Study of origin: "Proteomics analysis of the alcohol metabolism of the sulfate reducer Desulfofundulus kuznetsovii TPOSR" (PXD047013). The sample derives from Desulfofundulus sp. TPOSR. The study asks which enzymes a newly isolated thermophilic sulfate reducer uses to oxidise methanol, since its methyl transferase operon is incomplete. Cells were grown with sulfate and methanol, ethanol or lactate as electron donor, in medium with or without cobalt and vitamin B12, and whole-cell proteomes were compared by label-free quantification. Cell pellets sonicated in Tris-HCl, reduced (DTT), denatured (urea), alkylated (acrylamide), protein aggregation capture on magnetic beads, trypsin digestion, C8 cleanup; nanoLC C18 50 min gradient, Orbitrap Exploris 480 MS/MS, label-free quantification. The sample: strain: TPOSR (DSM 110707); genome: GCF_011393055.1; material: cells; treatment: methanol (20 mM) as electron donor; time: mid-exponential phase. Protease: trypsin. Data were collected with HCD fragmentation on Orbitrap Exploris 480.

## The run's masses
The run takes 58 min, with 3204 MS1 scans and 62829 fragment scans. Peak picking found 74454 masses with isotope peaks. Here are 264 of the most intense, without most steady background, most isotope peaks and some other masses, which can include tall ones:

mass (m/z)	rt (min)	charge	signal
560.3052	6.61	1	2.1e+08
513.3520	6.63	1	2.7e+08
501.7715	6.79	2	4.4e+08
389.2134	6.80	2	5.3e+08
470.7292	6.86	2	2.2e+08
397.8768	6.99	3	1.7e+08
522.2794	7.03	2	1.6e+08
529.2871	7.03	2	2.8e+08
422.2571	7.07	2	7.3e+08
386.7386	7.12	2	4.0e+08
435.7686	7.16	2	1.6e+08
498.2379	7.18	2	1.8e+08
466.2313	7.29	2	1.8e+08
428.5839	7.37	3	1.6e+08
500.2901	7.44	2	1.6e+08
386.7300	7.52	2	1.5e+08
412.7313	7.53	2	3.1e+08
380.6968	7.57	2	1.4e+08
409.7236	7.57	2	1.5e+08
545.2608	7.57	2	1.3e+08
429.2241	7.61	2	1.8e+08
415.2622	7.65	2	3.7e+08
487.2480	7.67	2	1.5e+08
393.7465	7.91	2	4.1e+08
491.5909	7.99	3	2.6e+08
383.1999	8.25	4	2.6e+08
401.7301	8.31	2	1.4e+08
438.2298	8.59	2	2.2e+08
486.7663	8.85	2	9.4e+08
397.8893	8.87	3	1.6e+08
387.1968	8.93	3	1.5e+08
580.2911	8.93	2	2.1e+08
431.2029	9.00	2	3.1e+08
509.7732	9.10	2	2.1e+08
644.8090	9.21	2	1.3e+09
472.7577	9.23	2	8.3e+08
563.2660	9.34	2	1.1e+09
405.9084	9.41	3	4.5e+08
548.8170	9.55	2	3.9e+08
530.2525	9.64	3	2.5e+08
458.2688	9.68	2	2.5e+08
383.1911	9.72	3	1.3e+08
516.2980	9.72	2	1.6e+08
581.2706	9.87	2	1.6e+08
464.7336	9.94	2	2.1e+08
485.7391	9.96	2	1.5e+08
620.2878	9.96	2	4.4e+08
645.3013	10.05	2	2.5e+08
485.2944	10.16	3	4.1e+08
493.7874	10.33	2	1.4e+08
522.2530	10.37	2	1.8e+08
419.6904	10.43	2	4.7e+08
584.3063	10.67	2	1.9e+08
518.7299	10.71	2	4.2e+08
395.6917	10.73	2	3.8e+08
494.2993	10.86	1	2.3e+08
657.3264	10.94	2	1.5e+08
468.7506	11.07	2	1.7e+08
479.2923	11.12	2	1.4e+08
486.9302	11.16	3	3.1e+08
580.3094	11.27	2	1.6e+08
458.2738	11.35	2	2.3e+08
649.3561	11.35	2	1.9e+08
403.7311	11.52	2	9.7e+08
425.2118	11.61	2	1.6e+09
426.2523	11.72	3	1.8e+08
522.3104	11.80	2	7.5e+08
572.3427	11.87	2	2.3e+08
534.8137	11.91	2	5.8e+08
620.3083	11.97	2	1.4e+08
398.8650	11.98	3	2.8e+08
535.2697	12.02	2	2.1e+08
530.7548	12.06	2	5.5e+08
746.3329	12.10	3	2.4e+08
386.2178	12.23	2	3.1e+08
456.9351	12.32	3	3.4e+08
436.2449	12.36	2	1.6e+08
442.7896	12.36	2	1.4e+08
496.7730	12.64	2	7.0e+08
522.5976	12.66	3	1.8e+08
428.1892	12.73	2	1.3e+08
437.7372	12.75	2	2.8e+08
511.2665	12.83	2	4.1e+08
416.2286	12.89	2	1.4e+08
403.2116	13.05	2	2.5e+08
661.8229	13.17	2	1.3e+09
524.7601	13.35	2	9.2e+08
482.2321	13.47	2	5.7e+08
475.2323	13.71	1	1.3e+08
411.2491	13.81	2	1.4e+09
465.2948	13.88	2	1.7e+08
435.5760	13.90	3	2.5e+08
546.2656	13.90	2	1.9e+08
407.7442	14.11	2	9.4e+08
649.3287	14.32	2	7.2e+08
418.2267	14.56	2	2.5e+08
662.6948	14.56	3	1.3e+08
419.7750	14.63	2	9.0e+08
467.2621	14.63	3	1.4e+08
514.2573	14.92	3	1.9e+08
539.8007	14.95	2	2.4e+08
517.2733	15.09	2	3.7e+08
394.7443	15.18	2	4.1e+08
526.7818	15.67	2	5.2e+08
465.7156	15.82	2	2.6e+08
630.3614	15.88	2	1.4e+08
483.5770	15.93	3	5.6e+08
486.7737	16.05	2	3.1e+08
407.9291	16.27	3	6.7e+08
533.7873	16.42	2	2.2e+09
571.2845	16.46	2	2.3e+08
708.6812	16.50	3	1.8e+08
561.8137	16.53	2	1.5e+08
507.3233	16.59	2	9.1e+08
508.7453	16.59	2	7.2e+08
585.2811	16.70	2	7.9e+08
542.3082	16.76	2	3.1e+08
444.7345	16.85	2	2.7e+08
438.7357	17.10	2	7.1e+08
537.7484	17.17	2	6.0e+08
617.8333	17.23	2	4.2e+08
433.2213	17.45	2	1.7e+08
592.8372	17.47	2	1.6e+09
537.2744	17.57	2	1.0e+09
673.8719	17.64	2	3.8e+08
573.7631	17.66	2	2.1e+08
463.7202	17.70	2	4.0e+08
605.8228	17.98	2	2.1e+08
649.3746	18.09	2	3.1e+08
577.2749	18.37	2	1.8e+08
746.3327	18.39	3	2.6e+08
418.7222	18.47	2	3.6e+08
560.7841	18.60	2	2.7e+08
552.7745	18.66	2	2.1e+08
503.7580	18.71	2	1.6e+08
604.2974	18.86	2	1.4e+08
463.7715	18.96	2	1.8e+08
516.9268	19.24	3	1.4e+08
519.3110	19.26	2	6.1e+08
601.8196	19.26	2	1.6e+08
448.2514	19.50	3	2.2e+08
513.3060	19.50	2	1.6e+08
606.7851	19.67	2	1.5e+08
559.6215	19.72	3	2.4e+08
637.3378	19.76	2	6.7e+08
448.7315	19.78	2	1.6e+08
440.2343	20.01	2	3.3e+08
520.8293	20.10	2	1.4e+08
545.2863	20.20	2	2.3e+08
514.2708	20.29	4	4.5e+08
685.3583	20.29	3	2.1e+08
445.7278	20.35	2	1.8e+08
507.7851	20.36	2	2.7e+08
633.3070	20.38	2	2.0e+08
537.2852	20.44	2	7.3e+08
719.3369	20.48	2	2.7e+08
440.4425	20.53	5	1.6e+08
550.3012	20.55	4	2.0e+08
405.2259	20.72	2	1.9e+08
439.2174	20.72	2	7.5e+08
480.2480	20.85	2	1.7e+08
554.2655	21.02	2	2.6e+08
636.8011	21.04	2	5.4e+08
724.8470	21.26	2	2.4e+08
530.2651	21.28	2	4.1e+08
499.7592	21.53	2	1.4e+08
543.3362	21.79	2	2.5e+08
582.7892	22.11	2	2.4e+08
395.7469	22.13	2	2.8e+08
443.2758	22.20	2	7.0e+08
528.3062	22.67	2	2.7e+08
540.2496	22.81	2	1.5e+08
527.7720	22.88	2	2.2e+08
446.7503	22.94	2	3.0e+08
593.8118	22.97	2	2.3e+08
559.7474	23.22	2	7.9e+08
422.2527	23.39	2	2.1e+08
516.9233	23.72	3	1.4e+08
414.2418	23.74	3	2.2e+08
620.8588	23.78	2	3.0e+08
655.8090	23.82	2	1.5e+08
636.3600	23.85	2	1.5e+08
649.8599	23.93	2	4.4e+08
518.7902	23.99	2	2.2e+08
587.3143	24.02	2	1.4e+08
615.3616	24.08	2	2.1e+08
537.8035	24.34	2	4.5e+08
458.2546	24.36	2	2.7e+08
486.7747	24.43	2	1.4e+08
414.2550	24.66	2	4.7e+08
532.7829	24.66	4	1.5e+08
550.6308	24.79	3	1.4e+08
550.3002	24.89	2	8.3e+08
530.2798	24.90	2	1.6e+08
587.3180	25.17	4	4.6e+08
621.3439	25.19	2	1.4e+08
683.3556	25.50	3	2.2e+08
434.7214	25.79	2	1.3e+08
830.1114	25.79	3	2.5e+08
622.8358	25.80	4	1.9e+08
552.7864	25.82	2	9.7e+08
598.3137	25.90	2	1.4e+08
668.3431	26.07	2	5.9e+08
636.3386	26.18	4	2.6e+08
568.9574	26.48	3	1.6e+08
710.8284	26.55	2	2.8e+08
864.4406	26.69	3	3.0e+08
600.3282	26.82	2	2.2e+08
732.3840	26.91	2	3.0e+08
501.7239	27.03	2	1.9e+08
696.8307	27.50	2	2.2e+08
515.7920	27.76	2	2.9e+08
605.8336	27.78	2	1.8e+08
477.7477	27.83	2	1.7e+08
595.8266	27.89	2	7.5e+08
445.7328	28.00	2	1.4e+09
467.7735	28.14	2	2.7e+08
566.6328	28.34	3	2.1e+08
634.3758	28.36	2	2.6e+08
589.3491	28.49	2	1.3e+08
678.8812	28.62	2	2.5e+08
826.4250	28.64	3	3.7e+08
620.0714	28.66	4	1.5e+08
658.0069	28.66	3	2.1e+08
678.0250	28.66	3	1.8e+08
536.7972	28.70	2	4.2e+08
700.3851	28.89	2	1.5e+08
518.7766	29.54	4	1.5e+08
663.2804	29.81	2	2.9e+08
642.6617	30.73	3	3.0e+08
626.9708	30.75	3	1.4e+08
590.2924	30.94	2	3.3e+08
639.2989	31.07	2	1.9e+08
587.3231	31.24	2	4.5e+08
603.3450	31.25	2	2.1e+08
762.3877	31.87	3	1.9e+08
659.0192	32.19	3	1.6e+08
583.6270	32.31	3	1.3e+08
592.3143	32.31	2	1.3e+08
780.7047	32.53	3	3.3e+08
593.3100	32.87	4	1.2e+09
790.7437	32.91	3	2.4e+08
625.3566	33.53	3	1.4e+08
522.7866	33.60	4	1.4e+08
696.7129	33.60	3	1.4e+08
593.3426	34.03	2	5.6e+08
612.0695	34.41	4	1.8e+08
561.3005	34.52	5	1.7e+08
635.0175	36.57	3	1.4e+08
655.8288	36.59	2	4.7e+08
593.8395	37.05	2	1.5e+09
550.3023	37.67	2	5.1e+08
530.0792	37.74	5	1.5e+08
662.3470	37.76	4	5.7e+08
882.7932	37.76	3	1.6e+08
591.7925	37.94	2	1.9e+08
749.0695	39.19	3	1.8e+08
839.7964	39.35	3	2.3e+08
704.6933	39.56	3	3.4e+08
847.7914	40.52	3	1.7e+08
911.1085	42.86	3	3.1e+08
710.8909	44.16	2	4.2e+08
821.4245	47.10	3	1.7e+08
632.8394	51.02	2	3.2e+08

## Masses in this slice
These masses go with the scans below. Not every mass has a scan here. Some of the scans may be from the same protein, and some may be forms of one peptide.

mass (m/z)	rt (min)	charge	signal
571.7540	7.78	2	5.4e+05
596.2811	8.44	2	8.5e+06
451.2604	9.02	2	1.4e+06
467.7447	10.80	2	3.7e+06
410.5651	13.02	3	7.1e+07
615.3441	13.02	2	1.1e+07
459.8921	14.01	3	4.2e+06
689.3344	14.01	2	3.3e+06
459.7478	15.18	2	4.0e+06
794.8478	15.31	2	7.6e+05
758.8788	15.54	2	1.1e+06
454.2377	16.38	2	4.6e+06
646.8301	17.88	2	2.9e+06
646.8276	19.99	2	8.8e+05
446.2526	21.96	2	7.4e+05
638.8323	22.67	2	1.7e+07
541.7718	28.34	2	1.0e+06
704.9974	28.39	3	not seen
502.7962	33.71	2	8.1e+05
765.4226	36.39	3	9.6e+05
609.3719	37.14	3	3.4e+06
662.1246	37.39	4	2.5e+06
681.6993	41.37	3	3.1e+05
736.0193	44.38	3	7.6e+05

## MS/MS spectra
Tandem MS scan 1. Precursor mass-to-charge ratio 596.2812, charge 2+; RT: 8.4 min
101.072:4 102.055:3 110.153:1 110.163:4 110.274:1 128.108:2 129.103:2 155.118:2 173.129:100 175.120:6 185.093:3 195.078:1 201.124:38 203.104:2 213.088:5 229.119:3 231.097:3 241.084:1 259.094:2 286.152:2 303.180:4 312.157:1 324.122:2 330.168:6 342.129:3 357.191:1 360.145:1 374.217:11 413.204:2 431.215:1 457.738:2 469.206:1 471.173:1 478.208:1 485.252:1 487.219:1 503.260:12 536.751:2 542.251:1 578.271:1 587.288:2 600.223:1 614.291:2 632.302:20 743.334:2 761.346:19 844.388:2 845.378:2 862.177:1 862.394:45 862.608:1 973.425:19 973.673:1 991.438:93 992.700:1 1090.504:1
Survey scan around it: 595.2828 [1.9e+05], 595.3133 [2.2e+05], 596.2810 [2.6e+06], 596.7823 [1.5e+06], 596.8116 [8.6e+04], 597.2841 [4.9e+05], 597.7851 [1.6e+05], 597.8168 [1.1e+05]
Marked peaks: [(175.120, "y1 +R"), (303.180, "y2 +Q"), (374.217, "y3 +A"), (503.260, "y4 +E"), (632.302, "y5 +E"), (761.346, "y6 +E"), (862.394, "y7 +T"), (991.438, "y8 +E"), (1090.504, "y9 +V"), (201.124, "b2 +TV"), (330.168, "b3 +E"), (431.215, "b4 +T"), (286.152, "y2-NH3"), (357.191, "y3-NH3"), (485.252, "y4-H2O"), (614.291, "y5-H2O"), (743.334, "y6-H2O"), (844.388, "y7-H2O"), (973.425, "y8-H2O"), (487.219, "y8-H2O++"), (536.751, "y9-H2O++"), (312.157, "b3-H2O"), (413.204, "b4-H2O"), (542.251, "b5-H2O"), (173.129, "a2"), (203.104, "internal ET-CO"), (213.088, "internal ET-H2O"), (229.119, "internal VE"), (231.097, "internal ET"), (241.084, "internal EE-H2O"), (259.094, "internal EE"), (101.072, "Imm-Q"), (102.055, "Imm-E")]
Sequence: TVETEEEAQR
Chance of being right: 99%
Other possibilities: none close
Source protein: Acetolactate synthase (SAMN02745219_01101, A0A1M6E5D1, Desulfofundulus thermosubterraneus)

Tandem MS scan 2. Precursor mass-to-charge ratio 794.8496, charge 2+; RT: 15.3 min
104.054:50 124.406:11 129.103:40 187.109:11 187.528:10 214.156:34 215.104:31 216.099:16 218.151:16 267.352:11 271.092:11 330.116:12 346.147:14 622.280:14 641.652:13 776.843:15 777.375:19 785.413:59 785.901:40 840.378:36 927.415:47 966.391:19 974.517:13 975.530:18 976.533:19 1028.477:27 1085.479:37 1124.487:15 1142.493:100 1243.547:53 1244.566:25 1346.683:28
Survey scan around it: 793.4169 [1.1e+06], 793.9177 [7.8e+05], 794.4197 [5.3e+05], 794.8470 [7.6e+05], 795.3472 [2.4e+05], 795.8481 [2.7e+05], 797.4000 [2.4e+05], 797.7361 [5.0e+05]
Marked peaks: [(218.151, "y2 +AK"), (840.378, "y8"), (927.415, "y9 +S"), (1085.479, "y11 +GT"), (1142.493, "y12 +G"), (1243.547, "y13 +T"), (622.280, "y13++"), (215.104, "b2 +VD"), (346.147, "b3 +M"), (129.103, "y1-H2O"), (1124.487, "y12-H2O"), (187.109, "a2"), (216.099, "internal TGG"), (104.054, "Imm-M")]
Sequence: VDMTGGTSGSEDAYAK
Chance of being right: 90%
Other possibilities: none close
Source protein: a variant or close relative of Putative GTP cyclohydrolase 1 type 2, NIF3 family (SAMN02745219_01371, A0A1M6F5F7, Desulfofundulus thermosubterraneus)

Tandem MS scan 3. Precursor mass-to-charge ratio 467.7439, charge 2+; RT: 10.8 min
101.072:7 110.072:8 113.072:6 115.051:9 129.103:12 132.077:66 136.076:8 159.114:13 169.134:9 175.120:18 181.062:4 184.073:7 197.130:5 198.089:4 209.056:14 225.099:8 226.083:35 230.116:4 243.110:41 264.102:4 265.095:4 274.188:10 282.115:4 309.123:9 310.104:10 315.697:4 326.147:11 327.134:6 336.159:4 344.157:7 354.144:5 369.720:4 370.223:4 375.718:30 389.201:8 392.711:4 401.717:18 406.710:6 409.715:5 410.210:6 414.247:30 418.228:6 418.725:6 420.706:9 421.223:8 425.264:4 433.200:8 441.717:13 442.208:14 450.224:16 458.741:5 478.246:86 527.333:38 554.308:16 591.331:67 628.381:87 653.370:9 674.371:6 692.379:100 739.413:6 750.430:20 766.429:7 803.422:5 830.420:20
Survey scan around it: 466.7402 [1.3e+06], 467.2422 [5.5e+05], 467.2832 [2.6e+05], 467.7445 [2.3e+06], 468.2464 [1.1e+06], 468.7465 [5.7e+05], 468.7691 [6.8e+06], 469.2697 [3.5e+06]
Marked peaks: [(175.120, "y1 +R"), (274.188, "y2 +V"), (421.223, "y3 +M[Oxidation]"), (478.246, "y4 +G"), (591.331, "y5 +L"), (692.379, "y6 +T"), (243.110, "b2 +NQ"), (344.157, "b3 +T"), (414.247, "y4-CH4SO"), (527.333, "y5-CH4SO"), (628.381, "y6-CH4SO"), (674.371, "y6-H2O"), (401.717, "y7-H2O++"), (225.099, "b2-H2O"), (226.083, "b2-NH3"), (326.147, "b3-H2O"), (327.134, "b3-NH3"), (458.741, "precursor-H2O++"), (230.116, "internal QT"), (101.072, "Imm-Q")]
Sequence: NQTLGM[Oxidation]VR
Chance of being right: 99%
Other possibilities: none close
Source protein: Acetolactate synthase (SAMN02745219_01101, A0A1M6E5D1, Desulfofundulus thermosubterraneus)

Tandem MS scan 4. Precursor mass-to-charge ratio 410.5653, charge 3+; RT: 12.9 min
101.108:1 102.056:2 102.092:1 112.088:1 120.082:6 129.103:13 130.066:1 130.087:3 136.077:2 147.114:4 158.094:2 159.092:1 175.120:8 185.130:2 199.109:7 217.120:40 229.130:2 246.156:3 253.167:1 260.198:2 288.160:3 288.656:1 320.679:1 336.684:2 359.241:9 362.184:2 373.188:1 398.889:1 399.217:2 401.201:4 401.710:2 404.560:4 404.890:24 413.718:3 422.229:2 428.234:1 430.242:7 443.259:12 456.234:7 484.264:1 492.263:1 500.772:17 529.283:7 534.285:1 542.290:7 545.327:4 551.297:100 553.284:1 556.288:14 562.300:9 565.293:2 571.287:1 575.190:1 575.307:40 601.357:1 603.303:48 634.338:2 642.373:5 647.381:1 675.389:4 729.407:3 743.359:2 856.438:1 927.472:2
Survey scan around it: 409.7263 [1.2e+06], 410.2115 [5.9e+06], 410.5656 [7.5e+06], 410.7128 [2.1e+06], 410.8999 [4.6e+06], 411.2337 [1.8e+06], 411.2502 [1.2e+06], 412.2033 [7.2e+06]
Marked peaks: [(175.120, "y1 +R"), (246.156, "y2 +A"), (359.241, "y3 +L"), (545.327, "y4 +W"), (642.373, "y5 +P"), (729.407, "y6 +S"), (443.259, "y7++ +R"), (500.772, "y8++ +D"), (551.297, "y9++ +T"), (158.094, "y1-NH3"), (229.130, "y2-NH3"), (492.263, "y8-NH3++"), (542.290, "y9-H2O++"), (571.287, "b5-NH3"), (101.108, "a1"), (404.560, "precursor-H2O+++"), (404.890, "precursor-NH3+++"), (185.130, "internal LA"), (373.188, "internal TDR"), (112.088, "Imm-R-NH3"), (159.092, "Imm-W")]
Sequence: KTDRSPWLAR
Chance of being right: 99%
Other possibilities: none close
Source protein: Acetolactate synthase (SAMN02745219_01101, A0A1M6E5D1, Desulfofundulus thermosubterraneus)

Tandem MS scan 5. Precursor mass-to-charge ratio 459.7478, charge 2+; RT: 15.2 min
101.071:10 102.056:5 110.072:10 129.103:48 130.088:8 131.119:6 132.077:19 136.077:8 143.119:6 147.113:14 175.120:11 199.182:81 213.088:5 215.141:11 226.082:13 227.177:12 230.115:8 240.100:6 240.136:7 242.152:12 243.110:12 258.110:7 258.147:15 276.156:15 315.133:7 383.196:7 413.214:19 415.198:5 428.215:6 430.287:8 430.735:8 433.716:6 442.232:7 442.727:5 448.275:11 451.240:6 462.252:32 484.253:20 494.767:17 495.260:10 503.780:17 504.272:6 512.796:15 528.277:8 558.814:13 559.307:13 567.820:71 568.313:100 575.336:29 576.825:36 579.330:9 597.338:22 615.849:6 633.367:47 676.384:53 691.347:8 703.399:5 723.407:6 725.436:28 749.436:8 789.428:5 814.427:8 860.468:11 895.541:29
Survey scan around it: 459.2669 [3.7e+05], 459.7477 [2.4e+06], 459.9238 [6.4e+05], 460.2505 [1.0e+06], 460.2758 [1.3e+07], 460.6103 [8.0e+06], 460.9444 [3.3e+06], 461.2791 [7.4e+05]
Relative to scan 3, this peptide measures about 15.99 Da lighter. The peaks in common include scan 3's b2 and y1. Shifted by that mass: scan 3's y4 to 462.252, y5 to 575.336, y6 to 676.384.
Marked peaks: [(175.120, "y1 +R"), (462.252, "y4 +GMV"), (575.336, "y5 +L"), (676.384, "y6 +T"), (243.110, "b2 +NQ"), (226.082, "b2-NH3"), (101.071, "Imm-Q")]
Sequence: NQTLGMVR
Chance of being right: 70%
Other possibilities: none close
Source protein: Acetolactate synthase (SAMN02745219_01101, A0A1M6E5D1, Desulfofundulus thermosubterraneus), if the peptide is right

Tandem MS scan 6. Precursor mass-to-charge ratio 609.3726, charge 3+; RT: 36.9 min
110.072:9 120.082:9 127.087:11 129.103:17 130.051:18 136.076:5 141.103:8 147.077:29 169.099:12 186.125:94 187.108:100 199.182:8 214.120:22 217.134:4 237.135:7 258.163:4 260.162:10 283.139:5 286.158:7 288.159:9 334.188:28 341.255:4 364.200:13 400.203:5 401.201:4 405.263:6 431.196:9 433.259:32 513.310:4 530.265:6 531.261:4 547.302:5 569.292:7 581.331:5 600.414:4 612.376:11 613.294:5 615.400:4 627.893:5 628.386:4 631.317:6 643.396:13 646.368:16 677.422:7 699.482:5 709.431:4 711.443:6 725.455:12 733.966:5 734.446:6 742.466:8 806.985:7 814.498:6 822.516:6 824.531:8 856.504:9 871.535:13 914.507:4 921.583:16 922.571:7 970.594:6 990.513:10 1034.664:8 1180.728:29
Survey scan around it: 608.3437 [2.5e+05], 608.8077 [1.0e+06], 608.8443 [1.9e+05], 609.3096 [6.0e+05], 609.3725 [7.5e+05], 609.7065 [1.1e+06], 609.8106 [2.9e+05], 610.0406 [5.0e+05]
Marked peaks: [(147.077, "y1 +Q"), (260.162, "y2 +L"), (600.414, "y5 +KLV"), (699.482, "y6 +V"), (814.498, "y7 +D"), (871.535, "y8 +G"), (970.594, "y9 +V"), (1180.728, "y11 +PI"), (806.985, "y15++"), (214.120, "b2 +NV"), (547.302, "b5 +PVH"), (646.368, "b6 +V"), (856.504, "b8 +PI"), (734.446, "b14++"), (130.051, "y1-NH3"), (530.265, "b5-NH3"), (186.125, "a2"), (334.188, "internal PVH"), (341.255, "internal VKL"), (433.259, "internal VPVH"), (581.331, "internal PIVGDV"), (643.396, "internal PVHVPI"), (110.072, "Imm-H")]
Sequence: NVPVHVPIVGDVKLVLQ
Chance of being right: 99%
Other possibilities: none close
Source protein: Acetolactate synthase (SAMN02745219_01101, A0A1M6E5D1, Desulfofundulus thermosubterraneus)

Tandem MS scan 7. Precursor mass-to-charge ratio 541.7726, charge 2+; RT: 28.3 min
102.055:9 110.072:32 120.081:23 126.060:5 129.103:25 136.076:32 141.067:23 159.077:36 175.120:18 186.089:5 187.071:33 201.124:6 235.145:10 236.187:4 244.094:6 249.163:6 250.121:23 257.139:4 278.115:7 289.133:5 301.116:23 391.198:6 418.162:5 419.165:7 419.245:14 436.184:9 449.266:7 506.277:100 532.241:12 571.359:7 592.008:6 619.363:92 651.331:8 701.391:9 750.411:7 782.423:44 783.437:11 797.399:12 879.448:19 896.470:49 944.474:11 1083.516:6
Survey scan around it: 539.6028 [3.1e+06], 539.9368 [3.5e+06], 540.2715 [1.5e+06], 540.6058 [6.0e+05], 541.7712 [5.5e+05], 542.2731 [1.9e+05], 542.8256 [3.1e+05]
Marked peaks: [(175.120, "y1 +R"), (419.245, "y3 +IM"), (506.277, "y4 +S"), (619.363, "y5 +L"), (782.423, "y6 +Y"), (896.470, "y7 +N"), (187.071, "b2 +GE"), (301.116, "b3 +N"), (289.133, "y2-NH3"), (879.448, "y7-NH3"), (159.077, "a2"), (201.124, "internal LS"), (244.094, "internal EN"), (250.121, "internal NY-CO"), (278.115, "internal NY"), (391.198, "internal NYL"), (102.055, "Imm-E"), (136.076, "Imm-Y")]
Sequence: GENYLSIMR
Chance of being right: 99%
Other possibilities: none close
Source protein: Zinc transport system substrate-binding protein (SAMN02745219_02043, A0A1M6HM04, Desulfofundulus thermosubterraneus)

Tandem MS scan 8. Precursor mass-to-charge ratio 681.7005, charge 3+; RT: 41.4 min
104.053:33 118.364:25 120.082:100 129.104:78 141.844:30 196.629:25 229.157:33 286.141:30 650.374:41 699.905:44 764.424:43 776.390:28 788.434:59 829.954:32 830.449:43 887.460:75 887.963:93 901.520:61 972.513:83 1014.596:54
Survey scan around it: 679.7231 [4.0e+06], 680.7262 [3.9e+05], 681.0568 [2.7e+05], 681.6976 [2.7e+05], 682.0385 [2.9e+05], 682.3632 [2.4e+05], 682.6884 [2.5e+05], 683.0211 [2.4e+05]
Marked peaks: [(788.434, "y7"), (901.520, "y8 +L"), (1014.596, "y9 +L"), (650.374, "y12++ +GEV"), (699.905, "y13++ +V"), (764.424, "y14++ +E"), (829.954, "y15++ +M"), (887.460, "y16++ +D"), (972.513, "y18++ +GI"), (129.104, "a2"), (286.141, "internal GID"), (104.053, "Imm-M"), (830.449, "y15++ M+1"), (887.963, "y16++ M+1")]
Sequence: VGIDMEVGEVLLADRLGEK
Chance of being right: 99%
Other possibilities: none close
Source protein: Putative GTP cyclohydrolase 1 type 2, NIF3 family (SAMN02745219_01371, A0A1M6F5F7, Desulfofundulus thermosubterraneus)

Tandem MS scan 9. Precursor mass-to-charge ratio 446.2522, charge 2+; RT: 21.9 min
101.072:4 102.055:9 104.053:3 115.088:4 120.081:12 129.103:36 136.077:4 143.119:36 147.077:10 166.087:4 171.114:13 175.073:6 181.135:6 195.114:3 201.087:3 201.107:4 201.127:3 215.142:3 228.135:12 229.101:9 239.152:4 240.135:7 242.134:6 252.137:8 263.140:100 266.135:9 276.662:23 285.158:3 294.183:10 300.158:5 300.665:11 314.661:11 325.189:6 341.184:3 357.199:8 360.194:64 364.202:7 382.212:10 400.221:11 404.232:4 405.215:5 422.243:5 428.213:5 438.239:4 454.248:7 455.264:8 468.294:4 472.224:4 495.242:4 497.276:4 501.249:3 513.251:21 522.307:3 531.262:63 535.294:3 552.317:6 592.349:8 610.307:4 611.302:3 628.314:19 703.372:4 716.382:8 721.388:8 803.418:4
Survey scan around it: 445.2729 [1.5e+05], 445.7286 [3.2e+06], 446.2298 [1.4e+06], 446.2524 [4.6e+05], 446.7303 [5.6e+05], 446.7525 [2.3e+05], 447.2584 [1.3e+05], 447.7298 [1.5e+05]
Marked peaks: [(166.087, "y1 +F"), (294.183, "y2 +K"), (422.243, "y3 +Q"), (592.349, "y5 +AV"), (721.388, "y6 +E"), (171.114, "b2 +GL"), (300.158, "b3 +E"), (404.232, "y3-H2O"), (405.215, "y3-NH3"), (143.119, "a2"), (101.072, "Imm-Q"), (102.055, "Imm-E"), (120.081, "Imm-F")]
Sequence: GLEAVQKF
Chance of being right: 70%
Other possibilities: none close
Source protein: Putative GTP cyclohydrolase 1 type 2, NIF3 family (SAMN02745219_01371, A0A1M6F5F7, Desulfofundulus thermosubterraneus), if the peptide is right

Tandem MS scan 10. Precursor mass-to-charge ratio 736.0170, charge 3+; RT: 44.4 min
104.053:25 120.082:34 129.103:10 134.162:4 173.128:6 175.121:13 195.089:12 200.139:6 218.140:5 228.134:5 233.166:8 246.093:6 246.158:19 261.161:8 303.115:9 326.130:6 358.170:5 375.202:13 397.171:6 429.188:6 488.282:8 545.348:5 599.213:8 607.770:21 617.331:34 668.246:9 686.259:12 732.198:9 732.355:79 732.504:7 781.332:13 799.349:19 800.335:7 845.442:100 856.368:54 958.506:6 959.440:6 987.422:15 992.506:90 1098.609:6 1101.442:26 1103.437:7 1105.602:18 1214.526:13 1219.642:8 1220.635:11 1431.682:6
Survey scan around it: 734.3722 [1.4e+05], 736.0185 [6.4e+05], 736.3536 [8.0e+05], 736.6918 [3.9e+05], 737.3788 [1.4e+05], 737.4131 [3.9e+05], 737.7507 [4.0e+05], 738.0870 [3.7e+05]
Marked peaks: [(175.121, "y1 +R"), (246.158, "y2 +A"), (375.202, "y3 +E"), (488.282, "y4 +L"), (617.331, "y5 +E"), (732.355, "y6 +D"), (845.442, "y7 +L"), (992.506, "y8 +F"), (1105.602, "y9 +L"), (1219.642, "y10 +N"), (195.089, "b2 +GH"), (326.130, "b3 +M"), (397.171, "b4 +A"), (686.259, "b7 +SDS"), (799.349, "b8 +L"), (856.368, "b9 +G"), (987.422, "b10 +M"), (1101.442, "b11 +N"), (1214.526, "b12 +L"), (607.770, "b12++"), (358.170, "y3-NH3"), (668.246, "b7-H2O"), (781.332, "b8-H2O"), (200.139, "internal NL-CO"), (228.134, "internal NL"), (233.166, "internal LF-CO"), (246.093, "internal MN"), (261.161, "internal LF"), (303.115, "internal GMN"), (104.053, "Imm-M"), (120.082, "Imm-F")]
Sequence: GHMASDSLGMNLFLDELEAR
Chance of being right: 99%
Other possibilities: none close
Source protein: Putative GTP cyclohydrolase 1 type 2, NIF3 family (SAMN02745219_01371, A0A1M6F5F7, Desulfofundulus thermosubterraneus)

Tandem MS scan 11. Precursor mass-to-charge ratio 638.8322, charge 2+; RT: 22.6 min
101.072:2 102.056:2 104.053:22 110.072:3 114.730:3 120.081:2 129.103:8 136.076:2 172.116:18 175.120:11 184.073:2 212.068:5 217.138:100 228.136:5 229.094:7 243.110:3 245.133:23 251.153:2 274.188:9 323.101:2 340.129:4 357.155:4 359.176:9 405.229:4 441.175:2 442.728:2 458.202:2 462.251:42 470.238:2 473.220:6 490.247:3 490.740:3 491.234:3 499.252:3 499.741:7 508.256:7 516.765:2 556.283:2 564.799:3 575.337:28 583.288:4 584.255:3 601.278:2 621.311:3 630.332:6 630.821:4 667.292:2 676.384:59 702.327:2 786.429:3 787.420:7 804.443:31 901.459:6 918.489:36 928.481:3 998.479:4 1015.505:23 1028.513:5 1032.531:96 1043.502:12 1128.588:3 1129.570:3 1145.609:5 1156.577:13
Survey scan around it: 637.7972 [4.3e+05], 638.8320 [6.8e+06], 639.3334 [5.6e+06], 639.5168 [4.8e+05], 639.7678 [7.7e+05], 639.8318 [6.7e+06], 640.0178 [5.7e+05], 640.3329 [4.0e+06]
Marked peaks: [(175.120, "y1 +R"), (274.188, "y2 +V"), (405.229, "y3 +M"), (462.251, "y4 +G"), (575.337, "y5 +L"), (676.384, "y6 +T"), (804.443, "y7 +Q"), (918.489, "y8 +N"), (1032.531, "y9 +N"), (516.765, "y9++"), (1145.609, "y10 +I"), (245.133, "b2 +MI"), (359.176, "b3 +N"), (473.220, "b4 +N"), (601.278, "b5 +Q"), (702.327, "b6 +T"), (786.429, "y7-H2O"), (787.420, "y7-NH3"), (901.459, "y8-NH3"), (1015.505, "y9-NH3"), (508.256, "y9-NH3++"), (1128.588, "y10-NH3"), (564.799, "y10-NH3++"), (584.255, "b5-NH3"), (217.138, "a2"), (228.136, "internal IN"), (229.094, "internal NN"), (243.110, "internal NQ"), (357.155, "internal NNQ"), (458.202, "internal NNQT"), (470.238, "internal INNQ"), (101.072, "Imm-Q"), (104.053, "Imm-M")]
Sequence: MINNQTLGMVR
Chance of being right: 99%
Other possibilities: none close
Source protein: Acetolactate synthase (SAMN02745219_01101, A0A1M6E5D1, Desulfofundulus thermosubterraneus)

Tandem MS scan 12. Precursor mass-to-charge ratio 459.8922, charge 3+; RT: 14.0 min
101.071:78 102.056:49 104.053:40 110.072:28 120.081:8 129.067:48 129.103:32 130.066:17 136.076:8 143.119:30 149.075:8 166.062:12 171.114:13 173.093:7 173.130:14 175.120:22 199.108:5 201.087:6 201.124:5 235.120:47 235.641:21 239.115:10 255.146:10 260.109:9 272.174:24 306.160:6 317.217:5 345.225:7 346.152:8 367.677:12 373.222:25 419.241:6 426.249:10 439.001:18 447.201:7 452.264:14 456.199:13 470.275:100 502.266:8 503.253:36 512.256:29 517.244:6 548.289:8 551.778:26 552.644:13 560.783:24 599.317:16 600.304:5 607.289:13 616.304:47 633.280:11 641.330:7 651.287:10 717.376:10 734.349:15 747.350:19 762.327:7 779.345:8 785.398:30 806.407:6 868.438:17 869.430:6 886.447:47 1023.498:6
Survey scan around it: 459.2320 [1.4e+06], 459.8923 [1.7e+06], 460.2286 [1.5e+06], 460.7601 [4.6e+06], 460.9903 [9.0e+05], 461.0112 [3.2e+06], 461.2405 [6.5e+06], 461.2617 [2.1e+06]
Marked peaks: [(175.120, "y1 +R"), (272.174, "y2 +P"), (373.222, "y3 +T"), (470.275, "y4 +P"), (235.641, "y4++"), (599.317, "y5 +E"), (785.398, "y6 +W"), (886.447, "y7 +T"), (1023.498, "y8 +H"), (512.256, "y8++"), (560.783, "y9++ +P"), (129.067, "b2 +GA"), (779.345, "b7"), (255.146, "y2-NH3"), (452.264, "y4-H2O"), (868.438, "y7-H2O"), (503.253, "y8-H2O++"), (551.778, "y9-H2O++"), (616.304, "y10-H2O++"), (101.071, "a2"), (171.114, "internal PT-CO"), (173.093, "internal AE-CO"), (199.108, "internal PT"), (201.087, "internal AE"), (235.120, "internal PH"), (239.115, "internal HT"), (651.287, "internal PHTWE"), (102.056, "Imm-E"), (110.072, "Imm-H")]
Sequence: GAEPHTWEPTPR
Chance of being right: 99%
Other possibilities: none close
Source protein: Zinc transport system substrate-binding protein (SAMN02745219_02043, A0A1M6HM04, Desulfofundulus thermosubterraneus)

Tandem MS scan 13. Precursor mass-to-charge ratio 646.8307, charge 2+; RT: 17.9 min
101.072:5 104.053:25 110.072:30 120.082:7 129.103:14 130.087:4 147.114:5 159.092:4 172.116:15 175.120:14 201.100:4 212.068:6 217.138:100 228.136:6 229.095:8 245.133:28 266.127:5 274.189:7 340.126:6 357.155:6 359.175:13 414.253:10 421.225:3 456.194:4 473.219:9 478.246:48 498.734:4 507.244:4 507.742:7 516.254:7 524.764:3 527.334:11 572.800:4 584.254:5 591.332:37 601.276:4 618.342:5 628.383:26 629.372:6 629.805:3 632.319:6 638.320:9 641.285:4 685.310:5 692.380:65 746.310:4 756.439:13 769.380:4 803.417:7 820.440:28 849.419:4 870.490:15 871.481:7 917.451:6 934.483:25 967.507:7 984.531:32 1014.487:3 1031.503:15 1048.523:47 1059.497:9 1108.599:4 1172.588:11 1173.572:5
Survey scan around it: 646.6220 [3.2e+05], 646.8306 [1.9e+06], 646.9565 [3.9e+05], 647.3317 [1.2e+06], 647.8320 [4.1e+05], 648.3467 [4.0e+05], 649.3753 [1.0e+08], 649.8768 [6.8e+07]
Against scan 11, this peptide measures about 16.00 Da heavier. Recurring here: that scan's b2, b3, b4, b5, y1 and y2. Moved by the same mass: that scan's y3 to 421.225, y4 to 478.246, y5 to 591.332, y6 to 692.380, y7 to 820.440.
Marked peaks: [(175.120, "y1 +R"), (274.189, "y2 +V"), (421.225, "y3 +M[Oxidation]"), (478.246, "y4 +G"), (591.332, "y5 +L"), (692.380, "y6 +T"), (820.440, "y7 +Q"), (934.483, "y8 +N"), (1048.523, "y9 +N"), (524.764, "y9++"), (245.133, "b2 +MI"), (359.175, "b3 +N"), (473.219, "b4 +N"), (601.276, "b5 +Q"), (527.334, "y5-CH4SO"), (628.383, "y6-CH4SO"), (756.439, "y7-CH4SO"), (803.417, "y7-NH3"), (870.490, "y8-CH4SO"), (917.451, "y8-NH3"), (984.531, "y9-CH4SO"), (1031.503, "y9-NH3"), (516.254, "y9-NH3++"), (572.800, "y10-NH3++"), (456.194, "b4-NH3"), (584.254, "b5-NH3"), (217.138, "a2"), (638.320, "precursor-NH3++"), (201.100, "internal NN-CO"), (228.136, "internal IN"), (229.095, "internal NN"), (357.155, "internal NNQ"), (101.072, "Imm-Q"), (104.053, "Imm-M")]
Sequence: MINNQTLGM[Oxidation]VR
Chance of being right: 99%
Other possibilities: none close
Source protein: Acetolactate synthase (SAMN02745219_01101, A0A1M6E5D1, Desulfofundulus thermosubterraneus)

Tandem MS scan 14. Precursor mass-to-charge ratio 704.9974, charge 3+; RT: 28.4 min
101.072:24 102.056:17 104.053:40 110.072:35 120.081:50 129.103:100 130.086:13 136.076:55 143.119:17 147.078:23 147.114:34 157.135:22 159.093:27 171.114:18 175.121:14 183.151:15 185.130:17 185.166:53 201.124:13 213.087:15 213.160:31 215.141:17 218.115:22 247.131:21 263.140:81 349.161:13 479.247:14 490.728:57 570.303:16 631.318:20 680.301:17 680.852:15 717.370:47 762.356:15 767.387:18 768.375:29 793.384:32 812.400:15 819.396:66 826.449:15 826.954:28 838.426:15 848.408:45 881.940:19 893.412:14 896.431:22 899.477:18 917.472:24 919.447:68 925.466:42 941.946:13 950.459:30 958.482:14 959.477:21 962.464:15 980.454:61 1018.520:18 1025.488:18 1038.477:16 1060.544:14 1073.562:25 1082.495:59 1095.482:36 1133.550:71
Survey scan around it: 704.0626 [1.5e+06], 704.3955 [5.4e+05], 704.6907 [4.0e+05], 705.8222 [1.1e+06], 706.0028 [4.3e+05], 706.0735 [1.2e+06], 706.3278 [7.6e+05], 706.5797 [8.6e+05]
Marked peaks: [(147.114, "y1 +K"), (631.318, "y5"), (768.375, "y6 +H"), (980.454, "y8 +PD"), (490.728, "y8++"), (1095.482, "y9 +D"), (570.303, "b5"), (717.370, "b6 +F"), (848.408, "b7 +M"), (919.447, "b8 +A"), (1018.520, "b9 +V"), (1133.550, "b10 +D"), (129.103, "y1-H2O"), (130.086, "y1-NH3"), (147.078, "y2-NH3++"), (893.412, "b16-H2O++"), (104.053, "Imm-M"), (110.072, "Imm-H"), (120.081, "Imm-F"), (136.076, "Imm-Y")]
Sequence: NIRDAFMAVDPDHASYYK
Chance of being right: 90%
Other possibilities: none close
Source protein: Zinc transport system substrate-binding protein (SAMN02745219_02043, A0A1M6HM04, Desulfofundulus thermosubterraneus)

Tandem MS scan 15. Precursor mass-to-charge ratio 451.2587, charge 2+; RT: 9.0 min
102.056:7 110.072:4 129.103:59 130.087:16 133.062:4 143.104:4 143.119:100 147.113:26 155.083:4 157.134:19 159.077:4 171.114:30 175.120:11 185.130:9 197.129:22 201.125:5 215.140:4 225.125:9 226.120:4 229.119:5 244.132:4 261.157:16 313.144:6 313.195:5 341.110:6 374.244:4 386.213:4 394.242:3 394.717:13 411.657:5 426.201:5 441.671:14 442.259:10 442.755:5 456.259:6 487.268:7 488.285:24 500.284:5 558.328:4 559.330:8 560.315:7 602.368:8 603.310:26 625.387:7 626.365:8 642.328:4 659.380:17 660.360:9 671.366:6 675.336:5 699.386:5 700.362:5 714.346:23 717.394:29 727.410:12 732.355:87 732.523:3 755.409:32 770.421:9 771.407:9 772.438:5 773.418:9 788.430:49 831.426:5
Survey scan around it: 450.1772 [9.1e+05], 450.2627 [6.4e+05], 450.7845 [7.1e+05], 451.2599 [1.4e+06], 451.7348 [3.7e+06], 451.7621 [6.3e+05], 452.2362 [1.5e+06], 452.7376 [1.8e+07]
Marked peaks: [(147.113, "y1 +K"), (602.368, "y5"), (717.394, "y6 +D"), (788.430, "y7 +A"), (394.717, "y7++"), (185.130, "b2 +LA"), (456.259, "b4 +DR"), (626.365, "b6 +LG"), (755.409, "b7 +E"), (129.103, "y1-H2O"), (130.087, "y1-NH3"), (699.386, "y6-H2O"), (700.362, "y6-NH3"), (770.421, "y7-H2O"), (771.407, "y7-NH3"), (157.134, "a2"), (727.410, "a7"), (442.259, "precursor-H2O++"), (102.056, "Imm-E")]
Sequence: LADRLGEK
Chance of being right: 90%
Other possibilities: none close
Source protein: Putative GTP cyclohydrolase 1 type 2, NIF3 family (SAMN02745219_01371, A0A1M6F5F7, Desulfofundulus thermosubterraneus)

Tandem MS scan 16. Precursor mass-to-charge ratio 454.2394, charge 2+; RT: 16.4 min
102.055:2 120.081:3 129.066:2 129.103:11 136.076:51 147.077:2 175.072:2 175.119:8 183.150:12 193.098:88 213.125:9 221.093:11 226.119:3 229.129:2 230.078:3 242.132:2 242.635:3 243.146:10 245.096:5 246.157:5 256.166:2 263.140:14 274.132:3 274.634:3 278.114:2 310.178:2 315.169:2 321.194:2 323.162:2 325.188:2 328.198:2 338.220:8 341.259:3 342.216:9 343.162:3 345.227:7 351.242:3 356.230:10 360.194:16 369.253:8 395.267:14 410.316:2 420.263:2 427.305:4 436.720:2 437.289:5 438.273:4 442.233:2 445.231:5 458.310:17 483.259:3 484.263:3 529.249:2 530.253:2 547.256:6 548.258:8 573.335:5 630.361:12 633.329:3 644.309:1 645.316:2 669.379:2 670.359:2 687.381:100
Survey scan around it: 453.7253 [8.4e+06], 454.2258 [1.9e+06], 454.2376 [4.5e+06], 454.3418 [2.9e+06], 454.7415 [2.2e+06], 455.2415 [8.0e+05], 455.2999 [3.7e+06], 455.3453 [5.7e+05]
Marked peaks: -
Sequence: no confident match

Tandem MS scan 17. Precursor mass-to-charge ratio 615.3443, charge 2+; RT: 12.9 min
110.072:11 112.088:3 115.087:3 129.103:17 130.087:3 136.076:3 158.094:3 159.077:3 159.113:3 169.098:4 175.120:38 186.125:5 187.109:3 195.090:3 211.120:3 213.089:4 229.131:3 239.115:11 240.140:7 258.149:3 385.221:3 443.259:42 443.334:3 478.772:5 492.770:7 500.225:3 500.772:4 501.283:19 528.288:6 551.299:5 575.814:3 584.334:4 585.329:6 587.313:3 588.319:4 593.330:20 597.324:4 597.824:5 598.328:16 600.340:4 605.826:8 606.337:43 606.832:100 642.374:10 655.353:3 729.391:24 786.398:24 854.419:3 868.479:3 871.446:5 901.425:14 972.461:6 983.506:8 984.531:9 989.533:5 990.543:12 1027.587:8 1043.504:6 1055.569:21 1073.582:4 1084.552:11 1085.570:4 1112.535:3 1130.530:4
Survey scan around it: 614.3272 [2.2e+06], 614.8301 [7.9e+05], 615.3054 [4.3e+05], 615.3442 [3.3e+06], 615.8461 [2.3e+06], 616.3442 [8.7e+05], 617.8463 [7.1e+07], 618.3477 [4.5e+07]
The same neutral mass as scan 4, at another charge and at about the same time. Recurring here: scan 4's y1, y5, y7++, y8++ and y9++.
Marked peaks: [(175.120, "y1 +R"), (642.374, "y5"), (443.259, "y7++ +RS"), (500.772, "y8++ +D"), (551.299, "y9++ +T"), (501.283, "b4"), (588.319, "b5 +S"), (871.446, "b7 +PW"), (984.531, "b8 +L"), (492.770, "b8++"), (1055.569, "b9 +A"), (528.288, "b9++"), (158.094, "y1-NH3"), (229.131, "y2-NH3"), (868.479, "y7-NH3"), (983.506, "y8-NH3"), (1084.552, "y9-NH3"), (854.419, "b7-NH3"), (606.337, "precursor-H2O++"), (606.832, "precursor-NH3++"), (112.088, "Imm-R-NH3")]
Sequence: KTDRSPWLAR
Chance of being right: 99%
Other possibilities: none close
Source protein: Acetolactate synthase (SAMN02745219_01101, A0A1M6E5D1, Desulfofundulus thermosubterraneus)

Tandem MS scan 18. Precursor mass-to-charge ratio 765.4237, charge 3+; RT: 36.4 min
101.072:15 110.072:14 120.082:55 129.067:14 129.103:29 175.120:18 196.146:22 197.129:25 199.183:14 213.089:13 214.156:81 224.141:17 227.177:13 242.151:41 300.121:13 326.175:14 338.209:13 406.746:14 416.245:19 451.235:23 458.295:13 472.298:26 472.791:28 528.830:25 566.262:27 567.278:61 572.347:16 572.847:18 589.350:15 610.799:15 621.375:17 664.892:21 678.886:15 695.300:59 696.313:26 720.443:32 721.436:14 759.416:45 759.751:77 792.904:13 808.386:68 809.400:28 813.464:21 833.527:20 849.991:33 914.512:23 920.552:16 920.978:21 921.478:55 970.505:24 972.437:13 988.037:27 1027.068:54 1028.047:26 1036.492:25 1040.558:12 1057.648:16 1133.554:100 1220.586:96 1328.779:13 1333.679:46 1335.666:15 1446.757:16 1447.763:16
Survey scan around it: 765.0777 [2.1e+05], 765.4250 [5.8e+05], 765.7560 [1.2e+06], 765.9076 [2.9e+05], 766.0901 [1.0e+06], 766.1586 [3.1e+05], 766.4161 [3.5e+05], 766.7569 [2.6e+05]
Marked peaks: [(175.120, "y1 +R"), (451.235, "y3 +FE"), (566.262, "y4 +N[Deamidated]"), (695.300, "y5 +E"), (808.386, "y6 +L"), (921.478, "y7 +L"), (1036.492, "y8 +D"), (1133.554, "y9 +P"), (567.278, "y9++"), (1220.586, "y10 +S"), (610.799, "y10++"), (1333.679, "y11 +I"), (1446.757, "y12 +L"), (920.978, "y15++ +EKH"), (970.505, "y16++ +V"), (1027.068, "y17++ +L"), (242.151, "b2 +QI"), (224.141, "b2-H2O"), (338.209, "b3-NH3"), (416.245, "b7-NH3++"), (472.298, "b8-H2O++"), (472.791, "b8-NH3++"), (1057.648, "b9-NH3"), (528.830, "b9-H2O++"), (572.347, "b10-H2O++"), (572.847, "b10-NH3++"), (621.375, "b11-NH3++"), (678.886, "b12-NH3++"), (101.072, "a1"), (214.156, "a2"), (759.416, "precursor-H2O+++"), (759.751, "precursor-NH3+++"), (199.183, "internal IL-CO"), (213.089, "internal PD"), (227.177, "internal IL"), (300.121, "internal SPD"), (326.175, "internal PDL"), (110.072, "Imm-H"), (120.082, "Imm-F"), (1447.763, "y12 M+1")]
Sequence: QILVEKHLISPDLLEN[Deamidated]FER
Chance of being right: 98%
Other possibilities: none close
Source protein: Protein-arginine kinase (mcsB, A0A6N7IQW2, Desulfofundulus thermobenzoicus)

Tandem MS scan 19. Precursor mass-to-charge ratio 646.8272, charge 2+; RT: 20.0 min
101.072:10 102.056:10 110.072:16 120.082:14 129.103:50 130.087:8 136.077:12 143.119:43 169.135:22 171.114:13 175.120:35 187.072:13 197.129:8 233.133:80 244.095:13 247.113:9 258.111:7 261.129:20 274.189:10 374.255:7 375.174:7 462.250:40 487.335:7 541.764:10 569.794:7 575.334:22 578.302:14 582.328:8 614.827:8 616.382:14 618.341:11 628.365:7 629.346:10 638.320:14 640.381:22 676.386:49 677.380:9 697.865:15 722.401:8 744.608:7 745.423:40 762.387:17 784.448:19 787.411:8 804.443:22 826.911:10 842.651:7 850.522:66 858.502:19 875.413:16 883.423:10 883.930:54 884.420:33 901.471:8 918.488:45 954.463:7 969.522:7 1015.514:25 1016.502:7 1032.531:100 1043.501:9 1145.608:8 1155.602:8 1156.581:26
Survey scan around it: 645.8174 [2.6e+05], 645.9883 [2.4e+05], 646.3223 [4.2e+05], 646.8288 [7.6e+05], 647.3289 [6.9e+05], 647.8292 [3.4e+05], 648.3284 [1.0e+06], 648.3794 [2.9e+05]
Compared with scan 11, the neutral mass is about 15.99 Da heavier. Shared peaks include scan 11's y2, y4, y5, y6, y7, y8, y9 and y10. Shifted by that mass: scan 11's b2 to 261.129, b3 to 375.174.
Marked peaks: [(175.120, "y1 +R"), (274.189, "y2 +V"), (462.250, "y4 +GM"), (575.334, "y5 +L"), (676.386, "y6 +T"), (804.443, "y7 +Q"), (918.488, "y8 +N"), (1032.531, "y9 +N"), (1145.608, "y10 +I"), (261.129, "b2 +M[Oxidation]I"), (375.174, "b3 +N"), (787.411, "y7-NH3"), (901.471, "y8-NH3"), (1015.514, "y9-NH3"), (197.129, "b2-CH4SO"), (233.133, "a2"), (614.827, "precursor-CH4SO++"), (638.320, "precursor-NH3++"), (101.072, "Imm-Q")]
Sequence: M[Oxidation]INNQTLGMVR
Chance of being right: 99%
Other possibilities: none close
Source protein: Acetolactate synthase (SAMN02745219_01101, A0A1M6E5D1, Desulfofundulus thermosubterraneus)

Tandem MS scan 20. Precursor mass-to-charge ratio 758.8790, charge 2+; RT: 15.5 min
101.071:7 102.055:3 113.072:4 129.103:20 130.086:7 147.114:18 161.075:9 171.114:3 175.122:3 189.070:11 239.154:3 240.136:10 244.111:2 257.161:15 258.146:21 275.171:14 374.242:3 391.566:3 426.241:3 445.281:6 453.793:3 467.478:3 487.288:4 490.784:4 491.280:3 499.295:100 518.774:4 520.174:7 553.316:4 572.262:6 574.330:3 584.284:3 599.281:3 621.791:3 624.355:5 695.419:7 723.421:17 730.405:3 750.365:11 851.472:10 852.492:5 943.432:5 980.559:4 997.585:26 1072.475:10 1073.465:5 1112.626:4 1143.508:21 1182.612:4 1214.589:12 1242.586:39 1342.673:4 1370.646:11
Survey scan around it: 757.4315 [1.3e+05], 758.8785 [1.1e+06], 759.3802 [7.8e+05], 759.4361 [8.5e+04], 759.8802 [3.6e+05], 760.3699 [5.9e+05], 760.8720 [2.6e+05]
Marked peaks: [(147.114, "y1 +K"), (275.171, "y2 +Q"), (374.242, "y3 +V"), (445.281, "y4 +A"), (574.330, "y5 +E"), (997.585, "y9"), (499.295, "y9++"), (1112.626, "y10 +D"), (189.070, "b2 +GM"), (520.174, "b5 +ESD"), (943.432, "b9"), (1072.475, "b10 +E"), (1143.508, "b11 +A"), (572.262, "b11++"), (1242.586, "b12 +V"), (621.791, "b12++"), (1370.646, "b13 +Q"), (129.103, "y1-H2O"), (130.086, "y1-NH3"), (257.161, "y2-H2O"), (258.146, "y2-NH3"), (980.559, "y9-NH3"), (490.784, "y9-NH3++"), (1182.612, "y11-NH3"), (161.075, "a2"), (1214.589, "a12"), (750.365, "precursor-NH3++"), (171.114, "internal GL"), (553.316, "internal PRGLE"), (101.071, "Imm-Q"), (102.055, "Imm-E")]
Sequence: GMESDPRGLEAVQK
Chance of being right: 99%
Other possibilities: none close
Source protein: Putative GTP cyclohydrolase 1 type 2, NIF3 family (SAMN02745219_01371, A0A1M6F5F7, Desulfofundulus thermosubterraneus)

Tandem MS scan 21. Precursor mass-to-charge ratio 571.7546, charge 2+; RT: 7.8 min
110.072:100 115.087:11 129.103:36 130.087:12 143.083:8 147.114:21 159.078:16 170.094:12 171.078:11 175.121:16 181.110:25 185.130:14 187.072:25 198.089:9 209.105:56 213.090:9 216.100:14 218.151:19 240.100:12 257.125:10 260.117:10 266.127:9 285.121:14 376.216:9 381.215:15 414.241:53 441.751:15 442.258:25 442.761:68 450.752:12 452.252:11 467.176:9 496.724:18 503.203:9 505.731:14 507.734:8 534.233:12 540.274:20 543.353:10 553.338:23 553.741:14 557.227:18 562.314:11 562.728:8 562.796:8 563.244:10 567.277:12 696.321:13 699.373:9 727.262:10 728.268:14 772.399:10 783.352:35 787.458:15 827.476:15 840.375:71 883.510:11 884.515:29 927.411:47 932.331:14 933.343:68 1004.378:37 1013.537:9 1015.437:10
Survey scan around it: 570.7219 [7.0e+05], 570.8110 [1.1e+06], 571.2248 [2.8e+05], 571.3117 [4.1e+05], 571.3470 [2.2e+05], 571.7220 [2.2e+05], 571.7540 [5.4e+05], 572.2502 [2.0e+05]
Against scan 2, the neutral mass is about 446.19 Da lighter. The peaks in common include that scan's y2, y8 and y9.
Marked peaks: [(147.114, "y1 +K"), (218.151, "y2 +A"), (381.215, "y3 +Y"), (452.252, "y4 +A"), (567.277, "y5 +D"), (696.321, "y6 +E"), (783.352, "y7 +S"), (840.375, "y8 +G"), (927.411, "y9 +S"), (216.100, "b3 +GGT"), (129.103, "y1-H2O"), (130.087, "y1-NH3"), (505.731, "y10-H2O++"), (534.233, "y11-H2O++"), (198.089, "b3-H2O"), (285.121, "b4-H2O"), (563.244, "precursor-NH3++")]
Sequence: GGTSGSEDAYAK
Chance of being right: 99%
Other possibilities: none close
Source protein: a variant or close relative of Putative GTP cyclohydrolase 1 type 2, NIF3 family (SAMN02745219_01371, A0A1M6F5F7, Desulfofundulus thermosubterraneus)

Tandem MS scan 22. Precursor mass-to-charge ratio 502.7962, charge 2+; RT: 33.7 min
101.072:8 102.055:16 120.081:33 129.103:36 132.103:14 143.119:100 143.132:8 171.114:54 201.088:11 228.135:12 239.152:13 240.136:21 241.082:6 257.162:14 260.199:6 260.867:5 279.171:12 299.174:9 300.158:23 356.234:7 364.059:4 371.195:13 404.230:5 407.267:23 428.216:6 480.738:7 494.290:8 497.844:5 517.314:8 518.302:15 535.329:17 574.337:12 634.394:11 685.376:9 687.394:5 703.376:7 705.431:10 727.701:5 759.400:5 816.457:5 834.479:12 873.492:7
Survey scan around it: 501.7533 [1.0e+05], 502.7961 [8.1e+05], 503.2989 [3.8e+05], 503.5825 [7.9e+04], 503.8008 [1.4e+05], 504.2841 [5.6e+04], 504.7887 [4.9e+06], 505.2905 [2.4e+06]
Marked peaks: [(132.103, "y1 +L"), (279.171, "y2 +F"), (407.267, "y3 +K"), (535.329, "y4 +Q"), (634.394, "y5 +V"), (705.431, "y6 +A"), (834.479, "y7 +E"), (171.114, "b2 +GL"), (300.158, "b3 +E"), (371.195, "b4 +A"), (873.492, "b8"), (517.314, "y4-H2O"), (518.302, "y4-NH3"), (816.457, "y7-H2O"), (143.119, "a2"), (494.290, "precursor-NH3++"), (201.088, "internal EA"), (228.135, "internal VQ"), (257.162, "internal QK"), (299.174, "internal AVQ"), (356.234, "internal VQK"), (404.230, "internal QKF"), (428.216, "internal EAVQ"), (101.072, "Imm-Q"), (102.055, "Imm-E"), (120.081, "Imm-F")]
Sequence: GLEAVQKFL
Chance of being right: 99%
Other possibilities: none close
Source protein: Putative GTP cyclohydrolase 1 type 2, NIF3 family (SAMN02745219_01371, A0A1M6F5F7, Desulfofundulus thermosubterraneus)

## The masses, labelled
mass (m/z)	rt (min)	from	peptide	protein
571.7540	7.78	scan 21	GGTSGSEDAYAK	a variant or close relative of Putative GTP cyclohydrolase 1 type 2, NIF3 family (A0A1M6F5F7)
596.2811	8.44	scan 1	TVETEEEAQR	Acetolactate synthase (A0A1M6E5D1)
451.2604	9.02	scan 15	LADRLGEK	Putative GTP cyclohydrolase 1 type 2, NIF3 family (A0A1M6F5F7)
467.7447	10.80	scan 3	NQTLGM[Oxidation]VR	Acetolactate synthase (A0A1M6E5D1)
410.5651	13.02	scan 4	KTDRSPWLAR	Acetolactate synthase (A0A1M6E5D1)
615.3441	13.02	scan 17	KTDRSPWLAR	Acetolactate synthase (A0A1M6E5D1)
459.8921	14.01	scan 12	GAEPHTWEPTPR	Zinc transport system substrate-binding protein (A0A1M6HM04)
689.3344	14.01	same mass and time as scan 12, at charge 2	GAEPHTWEPTPR	Zinc transport system substrate-binding protein (A0A1M6HM04)
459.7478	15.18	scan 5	NQTLGMVR (uncertain)	Acetolactate synthase (A0A1M6E5D1), if the peptide is right
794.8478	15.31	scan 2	VDMTGGTSGSEDAYAK	a variant or close relative of Putative GTP cyclohydrolase 1 type 2, NIF3 family (A0A1M6F5F7)
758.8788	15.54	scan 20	GMESDPRGLEAVQK	Putative GTP cyclohydrolase 1 type 2, NIF3 family (A0A1M6F5F7)
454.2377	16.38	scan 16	unknown	-
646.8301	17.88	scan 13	MINNQTLGM[Oxidation]VR	Acetolactate synthase (A0A1M6E5D1)
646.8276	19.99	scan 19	M[Oxidation]INNQTLGMVR	Acetolactate synthase (A0A1M6E5D1)
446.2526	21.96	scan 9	GLEAVQKF (uncertain)	Putative GTP cyclohydrolase 1 type 2, NIF3 family (A0A1M6F5F7), if the peptide is right
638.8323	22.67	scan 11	MINNQTLGMVR	Acetolactate synthase (A0A1M6E5D1)
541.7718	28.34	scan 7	GENYLSIMR	Zinc transport system substrate-binding protein (A0A1M6HM04)
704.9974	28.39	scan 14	NIRDAFMAVDPDHASYYK	Zinc transport system substrate-binding protein (A0A1M6HM04)
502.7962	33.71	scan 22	GLEAVQKFL	Putative GTP cyclohydrolase 1 type 2, NIF3 family (A0A1M6F5F7)
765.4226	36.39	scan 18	QILVEKHLISPDLLEN[Deamidated]FER	mcsB
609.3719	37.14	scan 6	NVPVHVPIVGDVKLVLQ	Acetolactate synthase (A0A1M6E5D1)
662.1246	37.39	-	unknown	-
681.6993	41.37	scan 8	VGIDMEVGEVLLADRLGEK	Putative GTP cyclohydrolase 1 type 2, NIF3 family (A0A1M6F5F7)
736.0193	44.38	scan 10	GHMASDSLGMNLFLDELEAR	Putative GTP cyclohydrolase 1 type 2, NIF3 family (A0A1M6F5F7)

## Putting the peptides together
- Scans 1, 3, 4, 6, 11, 13, 17 and 19: 5 peptides of Acetolactate synthase (SAMN02745219_01101, A0A1M6E5D1, Desulfofundulus thermosubterraneus). These scans cover residues 309-325, 333-342, 460-470 and 505-514 of its 554 residues. Scan 5 may belong here too.
- Scans 2, 8, 10, 15, 20, 21 and 22: 7 peptides of Putative GTP cyclohydrolase 1 type 2, NIF3 family (SAMN02745219_01371, A0A1M6F5F7, Desulfofundulus thermosubterraneus) or of its close relatives. Scan 9 may belong here too.
- Scans 7, 12 and 14: 3 peptides of Zinc transport system substrate-binding protein (SAMN02745219_02043, A0A1M6HM04, Desulfofundulus thermosubterraneus). These scans cover residues 65-76, 161-178 and 296-304 of its 318 residues.